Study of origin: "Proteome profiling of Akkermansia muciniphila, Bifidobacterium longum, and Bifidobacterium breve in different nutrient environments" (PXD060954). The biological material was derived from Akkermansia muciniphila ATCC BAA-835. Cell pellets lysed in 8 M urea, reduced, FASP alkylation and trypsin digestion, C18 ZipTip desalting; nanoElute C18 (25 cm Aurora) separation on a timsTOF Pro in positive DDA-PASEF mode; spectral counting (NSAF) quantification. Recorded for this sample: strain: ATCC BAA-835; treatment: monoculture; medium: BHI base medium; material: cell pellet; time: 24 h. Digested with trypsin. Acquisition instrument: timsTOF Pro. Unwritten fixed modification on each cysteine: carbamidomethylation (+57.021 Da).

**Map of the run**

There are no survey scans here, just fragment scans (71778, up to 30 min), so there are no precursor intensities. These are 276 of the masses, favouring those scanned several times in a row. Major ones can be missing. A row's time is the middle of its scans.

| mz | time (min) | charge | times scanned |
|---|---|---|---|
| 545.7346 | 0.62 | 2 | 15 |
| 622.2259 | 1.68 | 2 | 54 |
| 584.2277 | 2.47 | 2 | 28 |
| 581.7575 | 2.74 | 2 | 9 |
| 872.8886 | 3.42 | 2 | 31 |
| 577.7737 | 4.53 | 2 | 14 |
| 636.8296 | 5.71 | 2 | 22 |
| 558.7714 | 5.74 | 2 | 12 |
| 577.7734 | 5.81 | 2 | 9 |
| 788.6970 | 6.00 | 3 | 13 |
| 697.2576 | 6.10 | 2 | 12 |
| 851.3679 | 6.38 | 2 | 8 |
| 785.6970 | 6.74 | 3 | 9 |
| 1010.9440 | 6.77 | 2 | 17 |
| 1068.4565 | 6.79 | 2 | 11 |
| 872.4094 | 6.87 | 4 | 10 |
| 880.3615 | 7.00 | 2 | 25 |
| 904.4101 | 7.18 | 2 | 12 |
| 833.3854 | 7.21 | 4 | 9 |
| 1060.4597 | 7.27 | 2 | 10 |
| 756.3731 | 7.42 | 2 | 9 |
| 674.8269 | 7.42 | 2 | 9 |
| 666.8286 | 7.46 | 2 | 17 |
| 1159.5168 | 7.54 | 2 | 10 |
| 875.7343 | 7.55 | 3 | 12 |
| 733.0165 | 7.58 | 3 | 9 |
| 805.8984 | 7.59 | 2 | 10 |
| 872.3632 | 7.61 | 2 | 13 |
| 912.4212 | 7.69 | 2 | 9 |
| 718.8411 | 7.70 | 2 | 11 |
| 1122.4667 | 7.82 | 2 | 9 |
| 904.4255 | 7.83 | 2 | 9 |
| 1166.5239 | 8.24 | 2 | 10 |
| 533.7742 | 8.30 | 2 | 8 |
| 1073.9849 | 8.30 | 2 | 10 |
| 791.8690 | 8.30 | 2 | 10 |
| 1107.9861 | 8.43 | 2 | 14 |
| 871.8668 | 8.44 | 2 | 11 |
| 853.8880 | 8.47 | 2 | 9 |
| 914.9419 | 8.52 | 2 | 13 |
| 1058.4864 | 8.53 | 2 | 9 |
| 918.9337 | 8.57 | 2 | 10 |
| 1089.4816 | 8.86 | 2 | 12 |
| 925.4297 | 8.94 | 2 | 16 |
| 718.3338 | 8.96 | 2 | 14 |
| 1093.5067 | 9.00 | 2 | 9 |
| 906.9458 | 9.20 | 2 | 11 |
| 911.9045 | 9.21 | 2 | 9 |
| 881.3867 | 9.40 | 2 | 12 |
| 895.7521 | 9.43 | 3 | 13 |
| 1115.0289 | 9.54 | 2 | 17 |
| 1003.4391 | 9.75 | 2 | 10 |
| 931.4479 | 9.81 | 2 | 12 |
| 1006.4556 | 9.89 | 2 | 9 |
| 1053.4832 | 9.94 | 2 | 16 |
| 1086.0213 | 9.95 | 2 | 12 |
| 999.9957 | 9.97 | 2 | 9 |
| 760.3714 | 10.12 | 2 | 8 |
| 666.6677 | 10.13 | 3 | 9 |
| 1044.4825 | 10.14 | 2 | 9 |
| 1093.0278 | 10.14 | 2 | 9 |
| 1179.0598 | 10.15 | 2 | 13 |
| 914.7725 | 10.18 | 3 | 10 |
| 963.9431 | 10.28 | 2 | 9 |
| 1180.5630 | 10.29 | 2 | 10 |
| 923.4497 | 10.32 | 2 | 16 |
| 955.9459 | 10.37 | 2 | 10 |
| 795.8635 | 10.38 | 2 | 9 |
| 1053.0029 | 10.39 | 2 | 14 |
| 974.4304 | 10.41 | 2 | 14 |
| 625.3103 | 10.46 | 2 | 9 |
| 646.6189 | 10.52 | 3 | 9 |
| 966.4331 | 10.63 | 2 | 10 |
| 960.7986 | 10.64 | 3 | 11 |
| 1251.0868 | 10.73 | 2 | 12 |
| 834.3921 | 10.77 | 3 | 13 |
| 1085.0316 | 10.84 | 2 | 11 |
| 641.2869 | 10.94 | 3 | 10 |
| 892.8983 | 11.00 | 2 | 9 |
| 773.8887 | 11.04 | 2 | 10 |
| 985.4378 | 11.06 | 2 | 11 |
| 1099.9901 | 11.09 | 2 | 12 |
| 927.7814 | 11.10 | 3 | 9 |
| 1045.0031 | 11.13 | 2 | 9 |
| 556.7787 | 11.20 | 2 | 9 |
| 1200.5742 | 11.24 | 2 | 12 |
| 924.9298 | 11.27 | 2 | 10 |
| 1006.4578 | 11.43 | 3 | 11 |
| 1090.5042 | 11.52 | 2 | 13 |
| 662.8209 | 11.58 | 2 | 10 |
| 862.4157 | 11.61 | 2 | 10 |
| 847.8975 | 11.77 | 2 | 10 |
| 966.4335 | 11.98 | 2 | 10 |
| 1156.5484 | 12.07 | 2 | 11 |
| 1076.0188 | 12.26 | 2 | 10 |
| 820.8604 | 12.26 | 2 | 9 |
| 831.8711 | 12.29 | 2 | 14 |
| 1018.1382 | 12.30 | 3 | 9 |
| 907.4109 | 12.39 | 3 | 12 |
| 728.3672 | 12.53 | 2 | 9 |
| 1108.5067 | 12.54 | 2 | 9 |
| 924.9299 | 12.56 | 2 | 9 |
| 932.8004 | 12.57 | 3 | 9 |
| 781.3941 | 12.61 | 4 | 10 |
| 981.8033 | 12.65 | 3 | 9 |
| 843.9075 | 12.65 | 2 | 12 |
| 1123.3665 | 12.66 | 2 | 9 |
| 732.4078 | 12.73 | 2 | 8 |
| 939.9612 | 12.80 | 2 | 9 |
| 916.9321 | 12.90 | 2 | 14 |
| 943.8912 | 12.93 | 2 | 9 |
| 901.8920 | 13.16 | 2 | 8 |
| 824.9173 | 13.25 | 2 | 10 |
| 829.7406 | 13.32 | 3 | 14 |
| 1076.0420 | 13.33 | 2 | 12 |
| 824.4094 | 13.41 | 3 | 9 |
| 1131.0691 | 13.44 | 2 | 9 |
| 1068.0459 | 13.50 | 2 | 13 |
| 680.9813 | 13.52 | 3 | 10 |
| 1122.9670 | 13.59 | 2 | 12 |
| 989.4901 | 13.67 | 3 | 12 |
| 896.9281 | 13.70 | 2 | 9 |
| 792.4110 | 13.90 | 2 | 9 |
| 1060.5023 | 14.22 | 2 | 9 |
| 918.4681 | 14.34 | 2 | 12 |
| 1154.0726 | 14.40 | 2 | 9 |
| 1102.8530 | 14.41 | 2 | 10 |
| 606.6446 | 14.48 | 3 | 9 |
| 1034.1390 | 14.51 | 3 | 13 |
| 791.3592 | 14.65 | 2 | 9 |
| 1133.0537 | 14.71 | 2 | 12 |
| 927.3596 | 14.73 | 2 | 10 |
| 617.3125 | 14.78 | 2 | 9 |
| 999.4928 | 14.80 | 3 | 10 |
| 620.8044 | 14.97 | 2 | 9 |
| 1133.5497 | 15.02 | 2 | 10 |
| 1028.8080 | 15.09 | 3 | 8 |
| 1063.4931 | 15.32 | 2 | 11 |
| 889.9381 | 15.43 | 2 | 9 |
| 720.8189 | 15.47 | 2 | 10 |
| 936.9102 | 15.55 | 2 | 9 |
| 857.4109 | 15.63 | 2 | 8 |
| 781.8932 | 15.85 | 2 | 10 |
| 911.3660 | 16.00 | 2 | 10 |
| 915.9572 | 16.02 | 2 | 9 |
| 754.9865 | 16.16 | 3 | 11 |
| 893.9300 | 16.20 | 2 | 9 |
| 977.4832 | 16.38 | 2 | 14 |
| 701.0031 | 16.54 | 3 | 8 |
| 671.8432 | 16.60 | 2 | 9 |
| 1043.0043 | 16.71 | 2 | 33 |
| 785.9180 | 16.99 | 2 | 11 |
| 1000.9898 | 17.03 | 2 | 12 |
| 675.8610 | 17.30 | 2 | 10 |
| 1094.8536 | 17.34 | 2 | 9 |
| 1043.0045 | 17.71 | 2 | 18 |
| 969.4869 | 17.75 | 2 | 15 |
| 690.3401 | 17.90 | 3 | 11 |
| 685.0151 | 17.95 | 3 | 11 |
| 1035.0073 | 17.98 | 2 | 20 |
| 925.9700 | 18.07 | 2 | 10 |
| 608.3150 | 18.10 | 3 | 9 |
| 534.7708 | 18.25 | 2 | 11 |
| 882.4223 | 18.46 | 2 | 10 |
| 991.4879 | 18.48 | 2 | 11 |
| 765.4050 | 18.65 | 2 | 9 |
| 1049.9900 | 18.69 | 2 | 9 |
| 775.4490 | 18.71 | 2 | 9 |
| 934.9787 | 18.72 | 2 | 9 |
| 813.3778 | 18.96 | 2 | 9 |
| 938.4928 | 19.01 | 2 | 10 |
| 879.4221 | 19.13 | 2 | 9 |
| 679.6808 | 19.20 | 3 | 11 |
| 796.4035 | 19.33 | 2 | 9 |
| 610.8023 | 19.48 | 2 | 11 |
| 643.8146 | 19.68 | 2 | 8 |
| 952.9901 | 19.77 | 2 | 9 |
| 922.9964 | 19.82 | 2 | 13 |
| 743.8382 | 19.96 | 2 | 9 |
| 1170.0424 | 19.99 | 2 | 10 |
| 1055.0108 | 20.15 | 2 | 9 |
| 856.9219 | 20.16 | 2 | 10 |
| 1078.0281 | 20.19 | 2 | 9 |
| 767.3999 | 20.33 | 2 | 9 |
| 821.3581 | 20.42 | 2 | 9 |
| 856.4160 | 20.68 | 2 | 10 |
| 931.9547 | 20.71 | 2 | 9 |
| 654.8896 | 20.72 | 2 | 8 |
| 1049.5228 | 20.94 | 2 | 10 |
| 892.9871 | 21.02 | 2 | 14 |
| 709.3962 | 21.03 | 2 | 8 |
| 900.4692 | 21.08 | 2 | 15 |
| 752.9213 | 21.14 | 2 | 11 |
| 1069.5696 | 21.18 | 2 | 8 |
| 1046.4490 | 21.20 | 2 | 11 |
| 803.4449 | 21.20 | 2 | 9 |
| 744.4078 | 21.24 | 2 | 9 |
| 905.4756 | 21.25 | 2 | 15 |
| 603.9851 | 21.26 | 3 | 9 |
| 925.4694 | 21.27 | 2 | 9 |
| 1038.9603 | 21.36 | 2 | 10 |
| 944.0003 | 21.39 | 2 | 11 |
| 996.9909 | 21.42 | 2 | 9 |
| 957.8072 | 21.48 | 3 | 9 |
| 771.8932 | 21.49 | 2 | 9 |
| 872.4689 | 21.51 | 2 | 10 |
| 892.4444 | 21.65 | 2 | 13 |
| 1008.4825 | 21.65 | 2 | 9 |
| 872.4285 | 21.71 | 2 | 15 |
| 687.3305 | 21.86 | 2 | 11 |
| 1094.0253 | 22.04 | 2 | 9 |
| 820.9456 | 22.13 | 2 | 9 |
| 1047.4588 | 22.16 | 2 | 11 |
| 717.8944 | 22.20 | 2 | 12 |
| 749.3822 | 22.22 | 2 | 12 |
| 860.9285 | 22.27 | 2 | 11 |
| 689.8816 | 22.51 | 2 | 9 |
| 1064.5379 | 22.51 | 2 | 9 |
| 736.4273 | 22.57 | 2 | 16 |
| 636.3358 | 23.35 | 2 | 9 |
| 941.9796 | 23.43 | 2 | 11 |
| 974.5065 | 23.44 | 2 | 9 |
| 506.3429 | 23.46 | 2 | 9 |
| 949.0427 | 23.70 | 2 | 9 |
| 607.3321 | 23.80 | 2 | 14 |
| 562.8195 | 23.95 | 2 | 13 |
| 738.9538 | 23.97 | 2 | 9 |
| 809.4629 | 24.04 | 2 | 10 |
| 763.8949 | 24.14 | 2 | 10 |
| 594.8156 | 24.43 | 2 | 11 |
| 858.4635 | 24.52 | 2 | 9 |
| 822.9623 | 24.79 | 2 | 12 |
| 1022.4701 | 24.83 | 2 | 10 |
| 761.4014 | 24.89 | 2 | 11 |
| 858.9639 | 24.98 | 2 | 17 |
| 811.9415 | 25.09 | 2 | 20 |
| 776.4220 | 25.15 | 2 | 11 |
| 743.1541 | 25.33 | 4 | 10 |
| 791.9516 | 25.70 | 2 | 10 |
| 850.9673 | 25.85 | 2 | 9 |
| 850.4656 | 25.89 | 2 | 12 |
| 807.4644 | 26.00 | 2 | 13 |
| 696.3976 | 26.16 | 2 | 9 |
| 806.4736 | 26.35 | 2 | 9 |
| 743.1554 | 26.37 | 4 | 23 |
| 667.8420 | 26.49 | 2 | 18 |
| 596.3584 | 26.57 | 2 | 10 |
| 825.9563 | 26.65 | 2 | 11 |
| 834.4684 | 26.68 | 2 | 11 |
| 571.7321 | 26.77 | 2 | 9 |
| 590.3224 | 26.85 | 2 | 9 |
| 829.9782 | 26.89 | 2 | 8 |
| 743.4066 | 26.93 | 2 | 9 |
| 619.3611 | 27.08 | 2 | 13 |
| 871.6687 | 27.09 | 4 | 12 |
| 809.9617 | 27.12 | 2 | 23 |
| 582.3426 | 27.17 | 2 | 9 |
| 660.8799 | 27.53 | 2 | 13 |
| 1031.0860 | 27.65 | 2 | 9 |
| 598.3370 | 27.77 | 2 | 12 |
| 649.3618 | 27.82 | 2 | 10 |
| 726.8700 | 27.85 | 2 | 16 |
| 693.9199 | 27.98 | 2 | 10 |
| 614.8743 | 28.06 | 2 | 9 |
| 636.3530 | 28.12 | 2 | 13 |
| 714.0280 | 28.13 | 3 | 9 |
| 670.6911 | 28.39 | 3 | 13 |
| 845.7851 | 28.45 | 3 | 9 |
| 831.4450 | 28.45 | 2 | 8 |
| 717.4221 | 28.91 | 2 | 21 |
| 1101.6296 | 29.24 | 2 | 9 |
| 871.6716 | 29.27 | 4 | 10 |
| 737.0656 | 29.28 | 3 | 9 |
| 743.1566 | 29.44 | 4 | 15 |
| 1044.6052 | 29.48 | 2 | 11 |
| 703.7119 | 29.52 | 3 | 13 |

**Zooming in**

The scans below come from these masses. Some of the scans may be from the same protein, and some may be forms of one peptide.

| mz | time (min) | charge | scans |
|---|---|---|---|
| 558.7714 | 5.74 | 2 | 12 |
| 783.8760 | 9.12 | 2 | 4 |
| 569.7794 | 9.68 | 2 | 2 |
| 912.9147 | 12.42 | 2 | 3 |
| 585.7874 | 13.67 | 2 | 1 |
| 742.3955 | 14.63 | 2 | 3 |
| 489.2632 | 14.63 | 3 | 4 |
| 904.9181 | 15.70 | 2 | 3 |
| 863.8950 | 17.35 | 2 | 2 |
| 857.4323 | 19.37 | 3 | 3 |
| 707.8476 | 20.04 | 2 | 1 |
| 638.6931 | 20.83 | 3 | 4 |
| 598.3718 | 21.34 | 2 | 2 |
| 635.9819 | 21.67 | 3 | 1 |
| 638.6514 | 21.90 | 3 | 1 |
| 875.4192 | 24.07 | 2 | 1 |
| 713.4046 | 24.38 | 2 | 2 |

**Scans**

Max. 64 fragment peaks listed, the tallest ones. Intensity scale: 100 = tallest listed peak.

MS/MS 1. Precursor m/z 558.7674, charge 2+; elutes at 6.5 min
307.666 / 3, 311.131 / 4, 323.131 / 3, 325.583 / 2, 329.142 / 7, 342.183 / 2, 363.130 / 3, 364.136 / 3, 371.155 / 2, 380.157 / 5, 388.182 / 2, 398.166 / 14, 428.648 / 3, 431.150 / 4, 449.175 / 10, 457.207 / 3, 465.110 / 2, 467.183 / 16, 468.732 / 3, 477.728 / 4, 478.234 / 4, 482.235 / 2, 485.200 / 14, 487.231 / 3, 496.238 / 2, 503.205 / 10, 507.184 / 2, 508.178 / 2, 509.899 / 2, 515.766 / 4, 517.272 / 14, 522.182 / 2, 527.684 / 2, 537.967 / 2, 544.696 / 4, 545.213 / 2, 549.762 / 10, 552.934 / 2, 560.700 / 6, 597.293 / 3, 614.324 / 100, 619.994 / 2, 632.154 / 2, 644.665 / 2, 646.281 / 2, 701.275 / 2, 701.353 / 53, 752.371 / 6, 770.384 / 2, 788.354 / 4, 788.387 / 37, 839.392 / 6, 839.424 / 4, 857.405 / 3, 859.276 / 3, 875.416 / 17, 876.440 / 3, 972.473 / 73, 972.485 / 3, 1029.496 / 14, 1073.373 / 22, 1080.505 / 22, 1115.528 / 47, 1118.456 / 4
Best candidate: SGPSSSPPSSAR (firm, 99%)
Assigned peaks:
y6^2+	307.67
b4-H2O	311.13
b4	329.14
y7-H2O^2+	342.18
b5-H2O	398.17
y10-H2O^2+	477.73
y10-NH3^2+	478.23
b6-H2O	485.20
b6	503.21
y5	517.27
parent-H2O^2+	549.76
y6-NH3	597.29
y6	614.32
y7	701.35
y8-H2O	770.38
y8	788.39
y9-H2O	857.41
y9	875.42
y10	972.47
y11	1029.50

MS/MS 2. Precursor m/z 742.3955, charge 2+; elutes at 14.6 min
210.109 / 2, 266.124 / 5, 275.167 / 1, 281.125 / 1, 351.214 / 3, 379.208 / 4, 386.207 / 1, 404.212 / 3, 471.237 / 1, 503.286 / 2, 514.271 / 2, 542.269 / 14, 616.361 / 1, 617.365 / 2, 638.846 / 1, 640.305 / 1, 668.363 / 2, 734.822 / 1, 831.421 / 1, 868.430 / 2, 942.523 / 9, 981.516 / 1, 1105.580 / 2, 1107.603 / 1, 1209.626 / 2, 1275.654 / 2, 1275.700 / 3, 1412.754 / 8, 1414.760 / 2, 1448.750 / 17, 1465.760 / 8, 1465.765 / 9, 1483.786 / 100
Best candidate: AHGLYPTQIVEAGK (firm, 99%)
Assigned peaks:
b3	266.12
y3	275.17
a4	351.21
b4	379.21
y4-H2O	386.21
y4	404.21
int(HGLY)	471.24
y5	503.29
b5	542.27
y6	616.36
int(PTQIVE)	668.36
b8	868.43
y9	942.52
b9	981.52
y10	1105.58
b11	1209.63
y12	1275.70
y13	1412.75
parent	1483.79

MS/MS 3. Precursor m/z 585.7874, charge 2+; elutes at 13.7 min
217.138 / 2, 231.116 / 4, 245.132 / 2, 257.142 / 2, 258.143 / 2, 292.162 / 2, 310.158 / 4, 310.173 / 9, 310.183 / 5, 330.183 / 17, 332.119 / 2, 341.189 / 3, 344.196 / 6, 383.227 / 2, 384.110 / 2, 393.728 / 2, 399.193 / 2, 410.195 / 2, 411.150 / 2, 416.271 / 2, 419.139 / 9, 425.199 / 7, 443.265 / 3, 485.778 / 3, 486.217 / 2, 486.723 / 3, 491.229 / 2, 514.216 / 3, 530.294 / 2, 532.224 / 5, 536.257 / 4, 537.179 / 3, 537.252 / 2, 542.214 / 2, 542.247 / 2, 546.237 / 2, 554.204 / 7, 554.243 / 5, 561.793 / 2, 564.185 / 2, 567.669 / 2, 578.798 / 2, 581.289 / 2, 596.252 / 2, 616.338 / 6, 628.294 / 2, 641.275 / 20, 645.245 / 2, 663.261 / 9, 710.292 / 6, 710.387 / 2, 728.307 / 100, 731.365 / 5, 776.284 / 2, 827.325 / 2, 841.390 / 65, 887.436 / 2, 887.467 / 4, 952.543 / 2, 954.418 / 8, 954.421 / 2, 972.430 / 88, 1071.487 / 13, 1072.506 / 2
Best candidate: VVMLSSEDYK (firm, 99%)
Assigned peaks:
int(ML-CO)	217.14
int(VM)	231.12
int(ML)	245.13
y2-H2O	292.16
y2	310.17
b3	330.18
int(VML)	344.20
int(SSED)	419.14
y3	425.20
b4	443.27
y8^2+	486.72
b5	530.29
y9^2+	536.26
y4	554.24
y5	641.28
y6-H2O	710.29
y6	728.31
y7	841.39
y8-H2O	954.42
y8	972.43
y9	1071.49

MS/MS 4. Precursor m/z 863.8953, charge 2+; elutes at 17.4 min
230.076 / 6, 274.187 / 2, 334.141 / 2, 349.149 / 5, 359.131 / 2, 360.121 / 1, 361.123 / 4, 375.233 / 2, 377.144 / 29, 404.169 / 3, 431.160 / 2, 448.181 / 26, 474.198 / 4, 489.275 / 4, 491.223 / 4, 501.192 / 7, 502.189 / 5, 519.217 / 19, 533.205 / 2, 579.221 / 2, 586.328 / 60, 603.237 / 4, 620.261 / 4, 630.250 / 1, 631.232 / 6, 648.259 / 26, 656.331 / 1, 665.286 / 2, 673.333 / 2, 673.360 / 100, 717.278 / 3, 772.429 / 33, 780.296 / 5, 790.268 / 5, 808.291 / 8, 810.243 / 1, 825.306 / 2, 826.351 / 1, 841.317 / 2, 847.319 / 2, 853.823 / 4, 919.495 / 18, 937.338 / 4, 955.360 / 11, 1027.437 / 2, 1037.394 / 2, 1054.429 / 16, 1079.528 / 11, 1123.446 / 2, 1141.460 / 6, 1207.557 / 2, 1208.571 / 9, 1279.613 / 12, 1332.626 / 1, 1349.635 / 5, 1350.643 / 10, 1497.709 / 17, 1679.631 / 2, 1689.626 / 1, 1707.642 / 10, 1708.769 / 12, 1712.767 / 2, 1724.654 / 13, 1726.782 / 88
Best candidate: NDFAAECFVSPNTVR (firm, 99%)
Assigned peaks:
b2	230.08
y2	274.19
int(DFA)	334.14
a3	349.15
b3-H2O	359.13
b3-NH3	360.12
y3	375.23
b3	377.14
b4	448.18
y4	489.28
a5	491.22
b5-NH3	502.19
b5	519.22
y5	586.33
a6	620.26
b6-H2O	630.25
b6-NH3	631.23
b6	648.26
y6-NH3	656.33
y6	673.36
y7	772.43
a7	780.30
b7	808.29
y8	919.50
b8	955.36
b9-NH3	1037.39
b9	1054.43
y9	1079.53
b10-H2O	1123.45
b10	1141.46
y10	1208.57
y11	1279.61
y12-H2O	1332.63
y12	1350.64
y13	1497.71
parent	1726.78

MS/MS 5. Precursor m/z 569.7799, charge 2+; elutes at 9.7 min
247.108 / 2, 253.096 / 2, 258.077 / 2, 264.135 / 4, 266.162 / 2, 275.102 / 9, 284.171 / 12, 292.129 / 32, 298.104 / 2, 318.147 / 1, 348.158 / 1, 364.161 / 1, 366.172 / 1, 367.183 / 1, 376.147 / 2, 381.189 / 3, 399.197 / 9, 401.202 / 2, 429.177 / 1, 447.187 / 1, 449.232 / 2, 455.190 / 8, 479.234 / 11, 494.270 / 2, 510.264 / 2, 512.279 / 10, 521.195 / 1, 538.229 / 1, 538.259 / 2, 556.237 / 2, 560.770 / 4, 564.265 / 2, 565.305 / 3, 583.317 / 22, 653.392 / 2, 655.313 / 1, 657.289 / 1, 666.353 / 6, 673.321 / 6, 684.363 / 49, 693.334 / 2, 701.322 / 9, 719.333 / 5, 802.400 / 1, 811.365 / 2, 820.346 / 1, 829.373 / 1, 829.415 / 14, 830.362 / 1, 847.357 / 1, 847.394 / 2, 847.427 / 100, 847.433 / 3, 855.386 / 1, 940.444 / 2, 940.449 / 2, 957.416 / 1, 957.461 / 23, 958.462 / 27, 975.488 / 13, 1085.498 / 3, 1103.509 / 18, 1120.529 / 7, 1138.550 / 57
Best candidate: YQYTALDHK (firm, 99%)
Assigned peaks:
a2	264.14
y2-H2O	266.16
b2-NH3	275.10
y2	284.17
b2	292.13
y3-H2O	381.19
y3	399.20
int(TALD)	401.20
b3	455.19
y8-H2O^2+	479.23
y4-H2O	494.27
y4	512.28
b4-H2O	538.23
b4	556.24
parent-H2O^2+	560.77
y5-H2O	565.31
y5	583.32
y6-H2O	666.35
y6	684.36
y7-H2O	829.42
y7	847.43
b7	855.39
y8-NH3	958.46
y8	975.49
parent	1138.55

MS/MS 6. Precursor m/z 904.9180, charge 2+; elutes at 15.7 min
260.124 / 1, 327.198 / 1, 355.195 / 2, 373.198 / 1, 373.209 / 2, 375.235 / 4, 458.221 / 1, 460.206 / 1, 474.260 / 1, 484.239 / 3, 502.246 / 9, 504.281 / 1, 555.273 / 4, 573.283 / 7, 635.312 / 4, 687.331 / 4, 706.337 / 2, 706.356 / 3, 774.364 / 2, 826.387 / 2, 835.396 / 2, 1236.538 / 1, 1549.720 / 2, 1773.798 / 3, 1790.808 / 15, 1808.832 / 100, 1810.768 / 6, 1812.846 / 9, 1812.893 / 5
Best candidate: TGTLEANSEAEAMESIR (firm, 99%)
Assigned peaks:
b3	260.12
b4-H2O	355.20
b4	373.21
y3	375.24
b5-H2O	484.24
b5	502.25
y4	504.28
b6-H2O	555.27
b6	573.28
y5	635.31
b7	687.33
y6	706.36
b8	774.36
y7	835.40
y11	1236.54
y14	1549.72
parent	1808.83

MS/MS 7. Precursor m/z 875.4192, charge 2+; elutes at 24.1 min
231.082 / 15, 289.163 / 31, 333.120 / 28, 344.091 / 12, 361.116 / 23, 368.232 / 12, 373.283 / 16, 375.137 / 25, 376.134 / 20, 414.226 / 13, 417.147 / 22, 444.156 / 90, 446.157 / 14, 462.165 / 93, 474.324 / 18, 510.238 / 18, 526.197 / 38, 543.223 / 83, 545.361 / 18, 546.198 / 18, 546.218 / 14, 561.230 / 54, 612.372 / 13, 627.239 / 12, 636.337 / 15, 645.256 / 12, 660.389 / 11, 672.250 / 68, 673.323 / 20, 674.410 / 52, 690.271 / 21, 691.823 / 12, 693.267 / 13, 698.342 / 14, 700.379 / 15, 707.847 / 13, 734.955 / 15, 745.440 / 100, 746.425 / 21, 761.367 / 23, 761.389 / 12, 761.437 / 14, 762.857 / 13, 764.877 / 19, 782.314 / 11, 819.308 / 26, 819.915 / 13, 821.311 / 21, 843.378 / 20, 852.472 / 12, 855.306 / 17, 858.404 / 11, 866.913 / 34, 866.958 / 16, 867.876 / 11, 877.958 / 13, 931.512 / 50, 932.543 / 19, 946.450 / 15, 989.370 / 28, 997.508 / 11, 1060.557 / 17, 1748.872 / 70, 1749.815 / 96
Best candidate: DNMTVEEWAEATLIK (firm, 99%)
Assigned peaks:
a3	333.12
b3-NH3	344.09
b3	361.12
y3	373.28
b4-H2O	444.16
b4	462.17
y4	474.32
b5-H2O	543.22
y5	545.36
b5	561.23
y11-NH3^2+	636.34
b6-H2O	672.25
y6	674.41
b6	690.27
y7	745.44
b7	819.31
parent-NH3^2+	866.91
y8	931.51
y9	1060.56
parent	1749.82

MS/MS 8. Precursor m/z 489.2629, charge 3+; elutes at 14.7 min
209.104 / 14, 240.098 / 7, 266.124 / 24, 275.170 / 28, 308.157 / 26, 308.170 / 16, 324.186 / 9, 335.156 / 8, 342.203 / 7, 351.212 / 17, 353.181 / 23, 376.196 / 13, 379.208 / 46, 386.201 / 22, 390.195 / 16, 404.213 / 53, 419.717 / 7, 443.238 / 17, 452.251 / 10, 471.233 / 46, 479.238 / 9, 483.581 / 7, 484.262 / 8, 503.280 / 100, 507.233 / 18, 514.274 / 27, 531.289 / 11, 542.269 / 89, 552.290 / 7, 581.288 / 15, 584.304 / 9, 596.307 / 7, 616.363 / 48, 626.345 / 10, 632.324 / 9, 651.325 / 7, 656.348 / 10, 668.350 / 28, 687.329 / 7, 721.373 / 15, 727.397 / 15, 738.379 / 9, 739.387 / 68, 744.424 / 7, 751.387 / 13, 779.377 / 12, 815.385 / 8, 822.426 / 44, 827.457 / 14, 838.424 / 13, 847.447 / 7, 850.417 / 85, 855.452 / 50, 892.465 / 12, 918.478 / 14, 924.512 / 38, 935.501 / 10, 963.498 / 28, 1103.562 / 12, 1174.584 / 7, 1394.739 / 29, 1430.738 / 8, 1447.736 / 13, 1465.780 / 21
Compared with scan 2, this peptide measures about 18.01 Da lighter. Shared peaks include scan 2's b3, b4, b5, y3, y4, y5 and y6. Shifted by that mass: that scan's b8 to 850.42, b9 to 963.50, y9 to 924.51, y13 to 1394.74.
Best candidate: AHGLYPT[Dehydrated]QIVEAGK (good, 90%)
Assigned peaks:
b2	209.10
b3	266.12
y3	275.17
int(HGL)	308.17
int(IVE)	342.20
a4	351.21
b4	379.21
y4-H2O	386.20
y4	404.21
int(HGLY)	471.23
y5	503.28
a5	514.27
b5	542.27
b11^2+	596.31
y6	616.36
y7-NH3	727.40
y7	744.42
a8	822.43
y8	827.46
b8	850.42
y9	924.51
a9	935.50
b9	963.50
b11-NH3	1174.58
y13	1394.74
parent	1465.78

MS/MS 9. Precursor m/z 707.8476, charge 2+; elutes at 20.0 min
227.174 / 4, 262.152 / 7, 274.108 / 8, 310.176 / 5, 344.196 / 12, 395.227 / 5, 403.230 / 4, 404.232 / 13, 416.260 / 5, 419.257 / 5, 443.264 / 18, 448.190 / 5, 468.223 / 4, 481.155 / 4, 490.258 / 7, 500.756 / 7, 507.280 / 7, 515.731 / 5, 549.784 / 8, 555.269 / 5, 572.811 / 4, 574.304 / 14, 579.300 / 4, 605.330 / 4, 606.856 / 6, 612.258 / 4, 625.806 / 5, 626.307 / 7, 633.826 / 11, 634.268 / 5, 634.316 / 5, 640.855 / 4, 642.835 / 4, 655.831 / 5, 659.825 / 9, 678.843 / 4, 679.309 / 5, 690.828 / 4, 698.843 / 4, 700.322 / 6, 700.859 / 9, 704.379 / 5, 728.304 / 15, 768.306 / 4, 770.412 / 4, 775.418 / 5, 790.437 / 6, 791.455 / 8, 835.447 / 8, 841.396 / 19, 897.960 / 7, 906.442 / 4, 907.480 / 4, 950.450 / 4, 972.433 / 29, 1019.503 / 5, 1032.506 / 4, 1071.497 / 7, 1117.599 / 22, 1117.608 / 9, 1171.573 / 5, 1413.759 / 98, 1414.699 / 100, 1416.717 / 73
Against scan 3, this peptide measures about 244.12 Da heavier. The peaks in common include that scan's y2, y6, y7, y8 and y9. Shifted by that mass: scan 3's b3 to 574.30 (b5 here).
Best candidate: PFVVMLSSEDYK (good, 90%)
Assigned peaks:
y2	310.18
b3	344.20
b4	443.26
b5	574.30
parent-H2O^2+	698.84
y6	728.30
y7	841.40
y8	972.43
y9	1071.50

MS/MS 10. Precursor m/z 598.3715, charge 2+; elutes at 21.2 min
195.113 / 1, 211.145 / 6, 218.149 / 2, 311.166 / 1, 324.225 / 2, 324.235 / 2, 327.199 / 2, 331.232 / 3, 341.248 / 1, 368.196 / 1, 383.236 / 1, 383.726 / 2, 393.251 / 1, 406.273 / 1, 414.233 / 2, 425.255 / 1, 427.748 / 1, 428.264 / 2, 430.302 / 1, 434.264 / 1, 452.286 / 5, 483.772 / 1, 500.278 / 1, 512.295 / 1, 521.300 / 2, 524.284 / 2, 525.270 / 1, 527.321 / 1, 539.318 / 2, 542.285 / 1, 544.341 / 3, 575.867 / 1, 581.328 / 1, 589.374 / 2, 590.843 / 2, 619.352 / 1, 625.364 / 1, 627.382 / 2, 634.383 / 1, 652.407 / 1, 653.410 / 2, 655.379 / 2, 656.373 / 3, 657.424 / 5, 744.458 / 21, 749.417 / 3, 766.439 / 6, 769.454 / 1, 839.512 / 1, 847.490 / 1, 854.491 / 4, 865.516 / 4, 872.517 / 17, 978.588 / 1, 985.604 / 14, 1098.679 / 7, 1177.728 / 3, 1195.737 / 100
Best candidate: PLLQSLNVLAK (firm, 99%)
Assigned peaks:
b2	211.15
y2	218.15
b3	324.23
int(LNV)	327.20
y3	331.23
int(SLNV)	414.23
y4	430.30
b4	452.29
b5-H2O	521.30
y5-NH3	527.32
b5	539.32
y5	544.34
parent-H2O^2+	589.37
b6-H2O	634.38
b6	652.41
y6	657.42
y7	744.46
b7-NH3	749.42
b7	766.44
b8-H2O	847.49
b8	865.52
y8	872.52
b9	978.59
y9	985.60
y10	1098.68
parent	1195.74

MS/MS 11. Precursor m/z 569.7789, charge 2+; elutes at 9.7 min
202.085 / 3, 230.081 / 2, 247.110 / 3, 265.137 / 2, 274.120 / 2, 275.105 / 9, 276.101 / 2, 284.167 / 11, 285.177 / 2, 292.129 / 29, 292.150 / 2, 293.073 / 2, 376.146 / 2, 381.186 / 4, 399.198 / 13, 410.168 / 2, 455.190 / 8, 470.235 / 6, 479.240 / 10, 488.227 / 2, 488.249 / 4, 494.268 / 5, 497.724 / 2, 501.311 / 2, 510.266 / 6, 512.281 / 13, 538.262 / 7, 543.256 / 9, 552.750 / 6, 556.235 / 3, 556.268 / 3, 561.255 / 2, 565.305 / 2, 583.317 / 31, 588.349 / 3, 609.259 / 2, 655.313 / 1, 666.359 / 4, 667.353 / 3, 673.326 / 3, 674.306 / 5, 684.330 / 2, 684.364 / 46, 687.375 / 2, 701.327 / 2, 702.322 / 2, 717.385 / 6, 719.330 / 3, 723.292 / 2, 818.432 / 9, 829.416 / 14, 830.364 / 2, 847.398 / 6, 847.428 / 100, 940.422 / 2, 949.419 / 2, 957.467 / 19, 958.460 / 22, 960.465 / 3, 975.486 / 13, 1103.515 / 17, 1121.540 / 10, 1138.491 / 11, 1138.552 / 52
Same precursor as scan 5 and at about the same time. Recurring here: scan 5's b4, y2, y3, y4, y5, y6, y7 and y8.
Best candidate: YQYTALDHK (firm, 99%)
Assigned peaks:
b2-H2O	274.12
b2-NH3	275.11
y2	284.17
b2	292.13
y3-H2O	381.19
y3	399.20
b3	455.19
y8-H2O^2+	479.24
y8^2+	488.25
y4-H2O	494.27
y4	512.28
b4	556.24
y5-H2O	565.31
y5	583.32
b5-H2O	609.26
y6-H2O	666.36
y6	684.36
y7-H2O	829.42
y7	847.43
y8-H2O	957.47
y8-NH3	958.46
y8	975.49
parent	1138.55
Likely interfering peptide: CCTESLVNR/2 at m/z 569.75, with y4 501.31, y5 588.35, y6 717.39, y7 818.43

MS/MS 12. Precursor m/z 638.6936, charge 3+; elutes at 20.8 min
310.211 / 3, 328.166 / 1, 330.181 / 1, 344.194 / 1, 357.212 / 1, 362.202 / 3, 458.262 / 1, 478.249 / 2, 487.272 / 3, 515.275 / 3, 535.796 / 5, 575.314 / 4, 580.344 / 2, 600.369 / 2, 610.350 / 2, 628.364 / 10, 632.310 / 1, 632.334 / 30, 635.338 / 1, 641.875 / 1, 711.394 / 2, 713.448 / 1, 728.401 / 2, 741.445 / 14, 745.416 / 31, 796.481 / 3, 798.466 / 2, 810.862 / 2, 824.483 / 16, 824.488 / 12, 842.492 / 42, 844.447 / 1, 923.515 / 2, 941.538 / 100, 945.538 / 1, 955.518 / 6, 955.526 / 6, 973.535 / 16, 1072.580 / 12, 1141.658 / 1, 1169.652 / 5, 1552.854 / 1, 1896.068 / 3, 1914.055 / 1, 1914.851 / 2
Best candidate: KIDSALLTMPVIGNVQSK (firm, 99%)
Assigned peaks:
int(PVI)	310.21
int(MPV)	328.17
y3-H2O	344.19
b3	357.21
y3	362.20
b9^2+	487.27
b5	515.28
b10^2+	535.80
y5	575.31
int(PVIGNV)	580.34
a6	600.37
b6-H2O	610.35
b6	628.36
y6	632.33
y12-NH3^2+	635.34
b12^2+	641.88
a7	713.45
y7-NH3	728.40
b7	741.45
y7	745.42
b8-H2O	824.49
b8	842.49
y9-H2O	923.52
y9	941.54
a9	945.54
b9-H2O	955.53
b9	973.54
y10	1072.58
a11	1141.66
b11	1169.65
b15	1552.85
parent	1914.06

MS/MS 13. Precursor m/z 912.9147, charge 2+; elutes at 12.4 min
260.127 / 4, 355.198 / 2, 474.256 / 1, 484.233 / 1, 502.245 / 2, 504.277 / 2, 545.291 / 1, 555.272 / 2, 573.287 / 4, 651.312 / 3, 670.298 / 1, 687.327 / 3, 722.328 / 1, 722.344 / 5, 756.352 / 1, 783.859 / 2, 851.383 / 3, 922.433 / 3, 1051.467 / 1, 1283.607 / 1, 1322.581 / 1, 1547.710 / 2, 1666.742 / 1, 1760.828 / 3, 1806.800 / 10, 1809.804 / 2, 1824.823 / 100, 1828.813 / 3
Against scan 6, the neutral mass is about 15.99 Da heavier. Shared peaks include scan 6's b3, b5, b6, b7 and y4. Shifted by that mass: scan 6's y5 to 651.31, y6 to 722.34, y7 to 851.38.
Best candidate: TGTLEANSEAEAM[Oxidation]ESIR (firm, 99%)
Assigned peaks:
b3	260.13
b4-H2O	355.20
a5	474.26
b5-H2O	484.23
b5	502.25
y4	504.28
a6	545.29
b6-H2O	555.27
b6	573.29
y5	651.31
b7-NH3	670.30
b7	687.33
y6	722.34
b8-H2O	756.35
y7	851.38
y8	922.43
y9	1051.47
y14-H2O	1547.71
y15	1666.74
parent	1824.82

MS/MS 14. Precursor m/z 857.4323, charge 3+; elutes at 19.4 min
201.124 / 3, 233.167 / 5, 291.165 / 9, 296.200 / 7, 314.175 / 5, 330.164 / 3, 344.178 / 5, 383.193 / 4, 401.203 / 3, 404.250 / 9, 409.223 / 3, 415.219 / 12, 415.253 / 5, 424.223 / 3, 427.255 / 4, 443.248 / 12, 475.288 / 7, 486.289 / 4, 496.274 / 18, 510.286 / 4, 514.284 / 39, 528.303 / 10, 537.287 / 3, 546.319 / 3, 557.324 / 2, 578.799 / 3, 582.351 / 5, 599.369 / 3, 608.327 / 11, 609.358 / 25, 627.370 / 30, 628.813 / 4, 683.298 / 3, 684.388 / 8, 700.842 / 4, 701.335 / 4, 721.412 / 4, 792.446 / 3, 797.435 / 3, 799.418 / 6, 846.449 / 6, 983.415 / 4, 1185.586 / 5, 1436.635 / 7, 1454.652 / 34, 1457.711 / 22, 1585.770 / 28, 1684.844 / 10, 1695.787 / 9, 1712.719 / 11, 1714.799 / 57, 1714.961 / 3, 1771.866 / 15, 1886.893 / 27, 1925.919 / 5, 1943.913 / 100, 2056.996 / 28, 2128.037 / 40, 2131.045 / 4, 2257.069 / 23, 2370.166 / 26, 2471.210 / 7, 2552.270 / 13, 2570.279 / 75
Best candidate: VTIEALGDSVQGGSTFSEALAQHPR (firm, 99%)
Assigned peaks:
b2	201.12
b3-H2O	296.20
int(TIE)	344.18
int(SEAL)	401.20
int(TIEA)	415.22
a4	415.25
int(IEAL)	427.26
b4	443.25
a5	486.29
b5-H2O	496.27
b5	514.28
y4	537.29
y5	608.33
b6-H2O	609.36
b6	627.37
b7	684.39
y13^2+	700.84
y6	721.41
y7	792.45
b8	799.42
y23^2+	1185.59
y14	1457.71
y15	1585.77
y16	1684.84
y17	1771.87
y18	1886.89
y19-H2O	1925.92
y19	1943.91
y20	2057.00
y21	2128.04
y22	2257.07
y23	2370.17
y24	2471.21
parent	2570.28
Likely interfering peptide: FLYGDSGENWAALSGK/2 at m/z 857.91, with y3 291.17, y4 404.25, b3 424.22, y5 475.29, y6 546.32, b6 683.30, y8 846.45, b9 983.42, y14 1454.65

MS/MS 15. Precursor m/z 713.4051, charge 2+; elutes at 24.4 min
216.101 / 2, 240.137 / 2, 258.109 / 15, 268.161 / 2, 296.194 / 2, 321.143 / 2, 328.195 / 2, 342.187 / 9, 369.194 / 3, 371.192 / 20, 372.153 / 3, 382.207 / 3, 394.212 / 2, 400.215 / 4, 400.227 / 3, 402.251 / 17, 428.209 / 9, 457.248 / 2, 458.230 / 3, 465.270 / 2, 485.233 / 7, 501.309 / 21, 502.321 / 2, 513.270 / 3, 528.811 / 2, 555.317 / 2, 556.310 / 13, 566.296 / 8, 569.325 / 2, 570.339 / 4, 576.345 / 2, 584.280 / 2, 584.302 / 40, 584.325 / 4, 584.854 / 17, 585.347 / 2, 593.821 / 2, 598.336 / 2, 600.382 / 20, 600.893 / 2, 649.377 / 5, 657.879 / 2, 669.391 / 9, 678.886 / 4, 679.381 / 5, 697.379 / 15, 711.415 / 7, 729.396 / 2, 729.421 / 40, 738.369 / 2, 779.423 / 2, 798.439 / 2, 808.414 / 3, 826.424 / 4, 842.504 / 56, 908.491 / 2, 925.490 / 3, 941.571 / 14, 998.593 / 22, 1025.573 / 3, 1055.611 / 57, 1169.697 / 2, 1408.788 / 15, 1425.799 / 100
Best candidate: AGELGGVLEVVLNR (firm, 99%)
Assigned peaks:
b3	258.11
b4	371.19
a5	400.22
y3	402.25
b5	428.21
b6	485.23
y4	501.31
b7-H2O	566.30
y11-NH3^2+	576.35
b7	584.30
y11^2+	584.85
y5	600.38
y12^2+	649.38
a8	669.39
b8-H2O	679.38
b8	697.38
y6-H2O	711.42
y6	729.42
b9-H2O	808.41
b9	826.42
y7	842.50
b10	925.49
y8	941.57
y9	998.59
y10	1055.61
parent	1425.80

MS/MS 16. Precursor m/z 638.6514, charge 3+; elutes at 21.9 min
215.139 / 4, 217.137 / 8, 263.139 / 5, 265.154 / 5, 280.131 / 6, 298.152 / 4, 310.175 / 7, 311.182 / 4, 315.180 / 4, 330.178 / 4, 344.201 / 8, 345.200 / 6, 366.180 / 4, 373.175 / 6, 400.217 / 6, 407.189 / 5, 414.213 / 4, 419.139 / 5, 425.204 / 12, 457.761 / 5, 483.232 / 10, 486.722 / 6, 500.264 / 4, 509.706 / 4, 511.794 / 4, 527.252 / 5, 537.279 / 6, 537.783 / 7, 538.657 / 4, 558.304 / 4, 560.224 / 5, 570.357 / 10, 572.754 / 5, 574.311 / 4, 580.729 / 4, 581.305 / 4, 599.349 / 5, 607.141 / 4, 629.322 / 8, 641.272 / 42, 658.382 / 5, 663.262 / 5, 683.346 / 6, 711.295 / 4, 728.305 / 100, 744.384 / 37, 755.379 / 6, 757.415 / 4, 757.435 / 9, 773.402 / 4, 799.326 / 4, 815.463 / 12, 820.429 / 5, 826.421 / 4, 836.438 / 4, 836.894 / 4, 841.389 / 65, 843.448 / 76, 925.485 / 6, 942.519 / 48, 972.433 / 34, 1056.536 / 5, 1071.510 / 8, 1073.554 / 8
Compared with scan 9, the neutral mass is about 499.25 Da heavier. Recurring here: scan 9's y2, y6, y7, y8 and y9. Moved by the same mass: that scan's b3 to 843.45 (b7 here), b4 to 942.52 (b8 here), b5 to 1073.55 (b9 here).
Best candidate: ANWKPFVVMLSSEDYK (firm, 99%)
Assigned peaks:
y2	310.18
int(WK)	315.18
int(VML)	344.20
y3-H2O	407.19
int(SSED)	419.14
y3	425.20
b4-NH3	483.23
y8^2+	486.72
b4	500.26
y9-H2O^2+	527.25
b9^2+	537.28
b9^2+ M+1	537.78
y5	641.27
y6-NH3	711.30
y6	728.31
b6	744.38
b7-NH3	826.42
y7	841.39
b7	843.45
b8-NH3	925.49
b8	942.52
y8	972.43
b9-NH3	1056.54
y9	1071.51
b9	1073.55

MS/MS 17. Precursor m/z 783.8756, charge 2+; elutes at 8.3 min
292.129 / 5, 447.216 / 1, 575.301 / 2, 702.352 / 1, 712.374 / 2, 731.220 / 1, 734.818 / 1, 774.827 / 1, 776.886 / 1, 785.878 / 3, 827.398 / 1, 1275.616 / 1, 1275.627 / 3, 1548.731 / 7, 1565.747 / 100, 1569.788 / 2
Compared with scan 5, the neutral mass is about 428.19 Da heavier. Shared peaks include that scan's b2. Shifted by that mass: scan 5's y2 to 712.37 (y6 here), y3 to 827.40 (y7 here), y7 to 1275.63 (y11 here).
Best candidate: YQYTALDHKGDQK (good, 90%)
Assigned peaks:
b2	292.13
y4	447.22
y12^2+	702.35
y6	712.37
y7	827.40
y11	1275.63

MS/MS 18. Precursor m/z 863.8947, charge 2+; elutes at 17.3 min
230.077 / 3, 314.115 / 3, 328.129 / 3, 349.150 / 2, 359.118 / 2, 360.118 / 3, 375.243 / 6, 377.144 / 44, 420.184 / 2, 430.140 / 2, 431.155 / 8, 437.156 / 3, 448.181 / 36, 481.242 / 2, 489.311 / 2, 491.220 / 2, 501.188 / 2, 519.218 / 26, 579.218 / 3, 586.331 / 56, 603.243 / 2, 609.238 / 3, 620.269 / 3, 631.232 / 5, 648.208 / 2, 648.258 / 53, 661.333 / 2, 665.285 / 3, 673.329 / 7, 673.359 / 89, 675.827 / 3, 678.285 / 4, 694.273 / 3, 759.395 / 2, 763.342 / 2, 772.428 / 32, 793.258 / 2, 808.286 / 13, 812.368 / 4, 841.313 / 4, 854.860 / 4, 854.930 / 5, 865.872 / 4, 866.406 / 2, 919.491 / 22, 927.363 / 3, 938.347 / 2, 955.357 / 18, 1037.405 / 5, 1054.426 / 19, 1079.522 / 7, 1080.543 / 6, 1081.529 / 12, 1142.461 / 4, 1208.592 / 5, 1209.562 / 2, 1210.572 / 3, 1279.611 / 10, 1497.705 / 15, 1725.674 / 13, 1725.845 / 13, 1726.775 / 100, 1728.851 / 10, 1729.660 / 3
Same precursor as scan 4 and at about the same time. Shared peaks include that scan's b9, y5, y6, y7, y8, y9, y11 and y13.
Best candidate: NDFAAECFVSPNTVR (firm, 99%)
Assigned peaks:
b2	230.08
a3	349.15
b3-NH3	360.12
b3	377.14
a4	420.18
b4-NH3	431.16
b4	448.18
a5	491.22
b5	519.22
y5	586.33
a6	620.27
b6-NH3	631.23
b6	648.26
y6	673.36
y12^2+	675.83
y7	772.43
b7	808.29
y8	919.49
a8	927.36
b8	955.36
b9-NH3	1037.41
b9	1054.43
y9	1079.52
y11	1279.61
y13	1497.71
parent	1726.78

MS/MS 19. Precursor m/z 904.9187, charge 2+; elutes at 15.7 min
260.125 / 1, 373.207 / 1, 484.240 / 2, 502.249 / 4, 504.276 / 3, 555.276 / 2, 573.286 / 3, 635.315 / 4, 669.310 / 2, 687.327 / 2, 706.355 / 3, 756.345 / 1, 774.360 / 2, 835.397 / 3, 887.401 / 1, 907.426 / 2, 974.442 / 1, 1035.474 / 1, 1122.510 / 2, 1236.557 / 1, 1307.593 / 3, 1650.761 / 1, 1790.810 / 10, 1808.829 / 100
Same precursor as scan 6 and at about the same time. The peaks in common include that scan's b6, b7, b8, y4, y5, y6, y7 and y11.
Best candidate: TGTLEANSEAEAMESIR (firm, 99%)
Assigned peaks:
b3	260.13
b4	373.21
b5-H2O	484.24
b5	502.25
y4	504.28
b6-H2O	555.28
b6	573.29
y5	635.32
b7-H2O	669.31
b7	687.33
y6	706.36
b8-H2O	756.35
b8	774.36
y7	835.40
b10	974.44
y9	1035.47
y10	1122.51
y11	1236.56
y12	1307.59
y15	1650.76
parent	1808.83

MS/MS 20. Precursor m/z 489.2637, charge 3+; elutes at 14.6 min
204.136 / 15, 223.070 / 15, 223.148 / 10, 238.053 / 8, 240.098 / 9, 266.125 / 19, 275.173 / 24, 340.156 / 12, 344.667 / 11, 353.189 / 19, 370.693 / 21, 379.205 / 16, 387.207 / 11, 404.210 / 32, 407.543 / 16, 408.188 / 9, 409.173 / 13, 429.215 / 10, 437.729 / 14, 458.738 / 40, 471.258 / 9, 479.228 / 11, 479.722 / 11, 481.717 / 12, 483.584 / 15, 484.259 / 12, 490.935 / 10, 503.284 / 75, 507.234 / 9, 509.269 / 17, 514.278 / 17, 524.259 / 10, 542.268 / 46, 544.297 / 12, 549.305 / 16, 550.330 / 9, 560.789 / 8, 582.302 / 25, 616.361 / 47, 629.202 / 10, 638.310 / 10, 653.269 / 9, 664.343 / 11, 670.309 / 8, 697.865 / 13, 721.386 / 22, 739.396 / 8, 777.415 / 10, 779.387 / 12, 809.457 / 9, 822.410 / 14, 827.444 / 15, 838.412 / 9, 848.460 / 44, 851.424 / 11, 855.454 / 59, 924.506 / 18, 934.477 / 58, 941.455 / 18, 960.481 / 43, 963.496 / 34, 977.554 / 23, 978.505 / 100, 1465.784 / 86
Same precursor as scan 8 and at about the same time. The peaks in common include that scan's b5, b9, y3, y4, y5, y6, y8 and y9.
Best candidate: AHGLYPT[Dehydrated]QIVEAGK (good, 85%)
Assigned peaks:
y2	204.14
b3	266.13
y3	275.17
b4	379.21
y4	404.21
parent-NH3^3+	483.58
y5	503.28
b5-H2O	524.26
b5	542.27
y10^2+	544.30
y6	616.36
y13^2+	697.87
y8-H2O	809.46
y8	827.44
y9	924.51
b9	963.50

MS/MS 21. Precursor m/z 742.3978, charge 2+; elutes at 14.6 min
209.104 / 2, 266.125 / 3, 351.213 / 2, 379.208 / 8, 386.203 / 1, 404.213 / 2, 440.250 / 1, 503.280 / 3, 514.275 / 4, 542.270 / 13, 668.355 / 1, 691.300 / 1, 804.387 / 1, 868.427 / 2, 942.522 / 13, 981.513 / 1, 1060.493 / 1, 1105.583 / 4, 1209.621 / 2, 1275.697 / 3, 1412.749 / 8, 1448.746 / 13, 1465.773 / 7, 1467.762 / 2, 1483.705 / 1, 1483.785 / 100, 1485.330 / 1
Same precursor as scan 2 and at about the same time. The peaks in common include scan 2's b9, b11, y4, y5, y9, y10, y12 and y13.
Best candidate: AHGLYPTQIVEAGK (firm, 99%)
Assigned peaks:
b2	209.10
b3	266.13
a4	351.21
b4	379.21
y4-H2O	386.20
y4	404.21
int(PTQI)	440.25
y5	503.28
a5	514.28
b5	542.27
int(PTQIVE)	668.36
b8	868.43
y9	942.52
b9	981.51
y10	1105.58
b11	1209.62
y12	1275.70
y13	1412.75
parent	1483.79

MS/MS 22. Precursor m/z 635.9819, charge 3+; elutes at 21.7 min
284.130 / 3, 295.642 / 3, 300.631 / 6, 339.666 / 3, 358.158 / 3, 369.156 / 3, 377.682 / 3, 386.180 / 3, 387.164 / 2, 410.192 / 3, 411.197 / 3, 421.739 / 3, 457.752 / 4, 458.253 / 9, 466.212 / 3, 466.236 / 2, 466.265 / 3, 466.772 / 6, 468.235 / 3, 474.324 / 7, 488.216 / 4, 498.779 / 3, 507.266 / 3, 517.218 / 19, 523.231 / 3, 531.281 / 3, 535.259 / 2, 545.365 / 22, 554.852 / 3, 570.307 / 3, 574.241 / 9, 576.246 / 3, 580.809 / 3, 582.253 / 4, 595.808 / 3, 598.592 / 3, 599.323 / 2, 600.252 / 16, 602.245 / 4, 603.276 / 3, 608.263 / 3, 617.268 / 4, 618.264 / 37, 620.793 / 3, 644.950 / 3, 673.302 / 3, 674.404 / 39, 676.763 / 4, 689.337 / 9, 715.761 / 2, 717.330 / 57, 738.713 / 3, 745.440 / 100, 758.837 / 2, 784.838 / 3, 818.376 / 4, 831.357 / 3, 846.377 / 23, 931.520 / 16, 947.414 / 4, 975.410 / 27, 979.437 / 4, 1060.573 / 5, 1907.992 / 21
Against scan 7, the neutral mass is about 156.10 Da heavier. The peaks in common include that scan's y4, y5, y6, y7, y8 and y9. Moved by the same mass: that scan's b3 to 517.22 (b4 here), b4 to 618.26 (b5 here), b5 to 717.33 (b6 here), b6 to 846.38 (b7 here), b7 to 975.41 (b8 here).
Best candidate: RDNMTVEEWAEATLIK (firm, 99%)
Assigned peaks:
b5-H2O^2+	300.63
int(VEE)	358.16
b3-NH3	369.16
b3	386.18
int(EWA)	387.16
y8-NH3^2+	457.75
y8^2+	466.27
y4	474.32
b8^2+	488.22
b4	517.22
y5	545.37
b5-H2O	600.25
b10-NH3^2+	608.26
b5	618.26
y6	674.40
a6	689.34
b6	717.33
y7	745.44
a7	818.38
b7	846.38
y8	931.52
b8	975.41
y9	1060.57

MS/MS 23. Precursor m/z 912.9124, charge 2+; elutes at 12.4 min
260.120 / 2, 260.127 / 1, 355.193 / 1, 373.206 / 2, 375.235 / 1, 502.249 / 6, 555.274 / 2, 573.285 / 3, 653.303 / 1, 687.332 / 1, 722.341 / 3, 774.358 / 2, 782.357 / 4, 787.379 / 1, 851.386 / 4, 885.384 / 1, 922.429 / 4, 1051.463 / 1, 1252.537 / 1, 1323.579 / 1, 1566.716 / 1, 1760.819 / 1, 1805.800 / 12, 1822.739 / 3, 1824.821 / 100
The same precursor as scan 13 and at about the same time. Shared peaks include scan 13's b3, b5, b6, b7, y6, y7, y8 and y9.
Best candidate: TGTLEANSEAEAM[Oxidation]ESIR (firm, 99%)
Assigned peaks:
b3	260.13
b4-H2O	355.19
b4	373.21
y3	375.24
b5	502.25
b6-H2O	555.27
b6	573.29
y12-H2O^2+	653.30
b7	687.33
y6	722.34
b8	774.36
y7	851.39
b9-H2O	885.38
y8	922.43
y9	1051.46
y11	1252.54
y12	1323.58
parent	1824.82

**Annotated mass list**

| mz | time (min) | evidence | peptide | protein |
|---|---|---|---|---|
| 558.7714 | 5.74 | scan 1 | SGPSSSPPSSAR | Uncharacterized protein (B2UPS1) |
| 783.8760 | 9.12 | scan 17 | YQYTALDHKGDQK | Type II secretion system protein (B2ULL7) |
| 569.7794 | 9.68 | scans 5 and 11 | YQYTALDHK | Type II secretion system protein (B2ULL7) |
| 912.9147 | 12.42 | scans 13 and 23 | TGTLEANSEAEAM[Oxidation]ESIR | Type II secretion system protein (B2ULL7) |
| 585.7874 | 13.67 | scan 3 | VVMLSSEDYK | Uncharacterized protein (B2UPS1) |
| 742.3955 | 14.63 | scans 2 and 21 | AHGLYPTQIVEAGK | Type II secretion system protein (B2ULL7) |
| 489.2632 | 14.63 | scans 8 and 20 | AHGLYPT[Dehydrated]QIVEAGK | Type II secretion system protein (B2ULL7) |
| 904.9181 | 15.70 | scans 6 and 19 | TGTLEANSEAEAMESIR | Type II secretion system protein (B2ULL7) |
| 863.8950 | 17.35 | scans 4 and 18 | NDFAAECFVSPNTVR | Uncharacterized protein (B2UPS1) |
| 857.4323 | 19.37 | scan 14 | VTIEALGDSVQGGSTFSEALAQHPR | Type II secretion system protein (B2ULL7) |
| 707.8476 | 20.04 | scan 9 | PFVVMLSSEDYK | Uncharacterized protein (B2UPS1) |
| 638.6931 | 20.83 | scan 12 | KIDSALLTMPVIGNVQSK | Type II secretion system protein (B2ULL7) |
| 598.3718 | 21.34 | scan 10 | PLLQSLNVLAK | Type II secretion system protein (B2ULL7) |
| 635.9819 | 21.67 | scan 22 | RDNMTVEEWAEATLIK | Uncharacterized protein (B2UPS1) |
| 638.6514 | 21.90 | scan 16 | ANWKPFVVMLSSEDYK | Uncharacterized protein (B2UPS1) |
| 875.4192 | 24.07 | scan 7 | DNMTVEEWAEATLIK | Uncharacterized protein (B2UPS1) |
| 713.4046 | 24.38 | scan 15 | AGELGGVLEVVLNR | Type II secretion system protein (B2ULL7) |

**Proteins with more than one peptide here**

- Scans 1, 3, 4, 7, 9, 16, 18 and 22: 7 peptides of Uncharacterized protein (Amuc_2141, B2UPS1). These scans cover residues 24-38, 73-88, 96-111 and 146-157 of its 162 residues.
- Scans 2, 5, 6, 8, 10, 11, 12, 13, 14, 15, 17, 19, 20, 21 and 23: 8 peptides of Type II secretion system protein (Amuc_1584, B2ULL7). These scans cover residues 4-47, 95-105, 114-138, 150-163 and 268-285 of its 422 residues.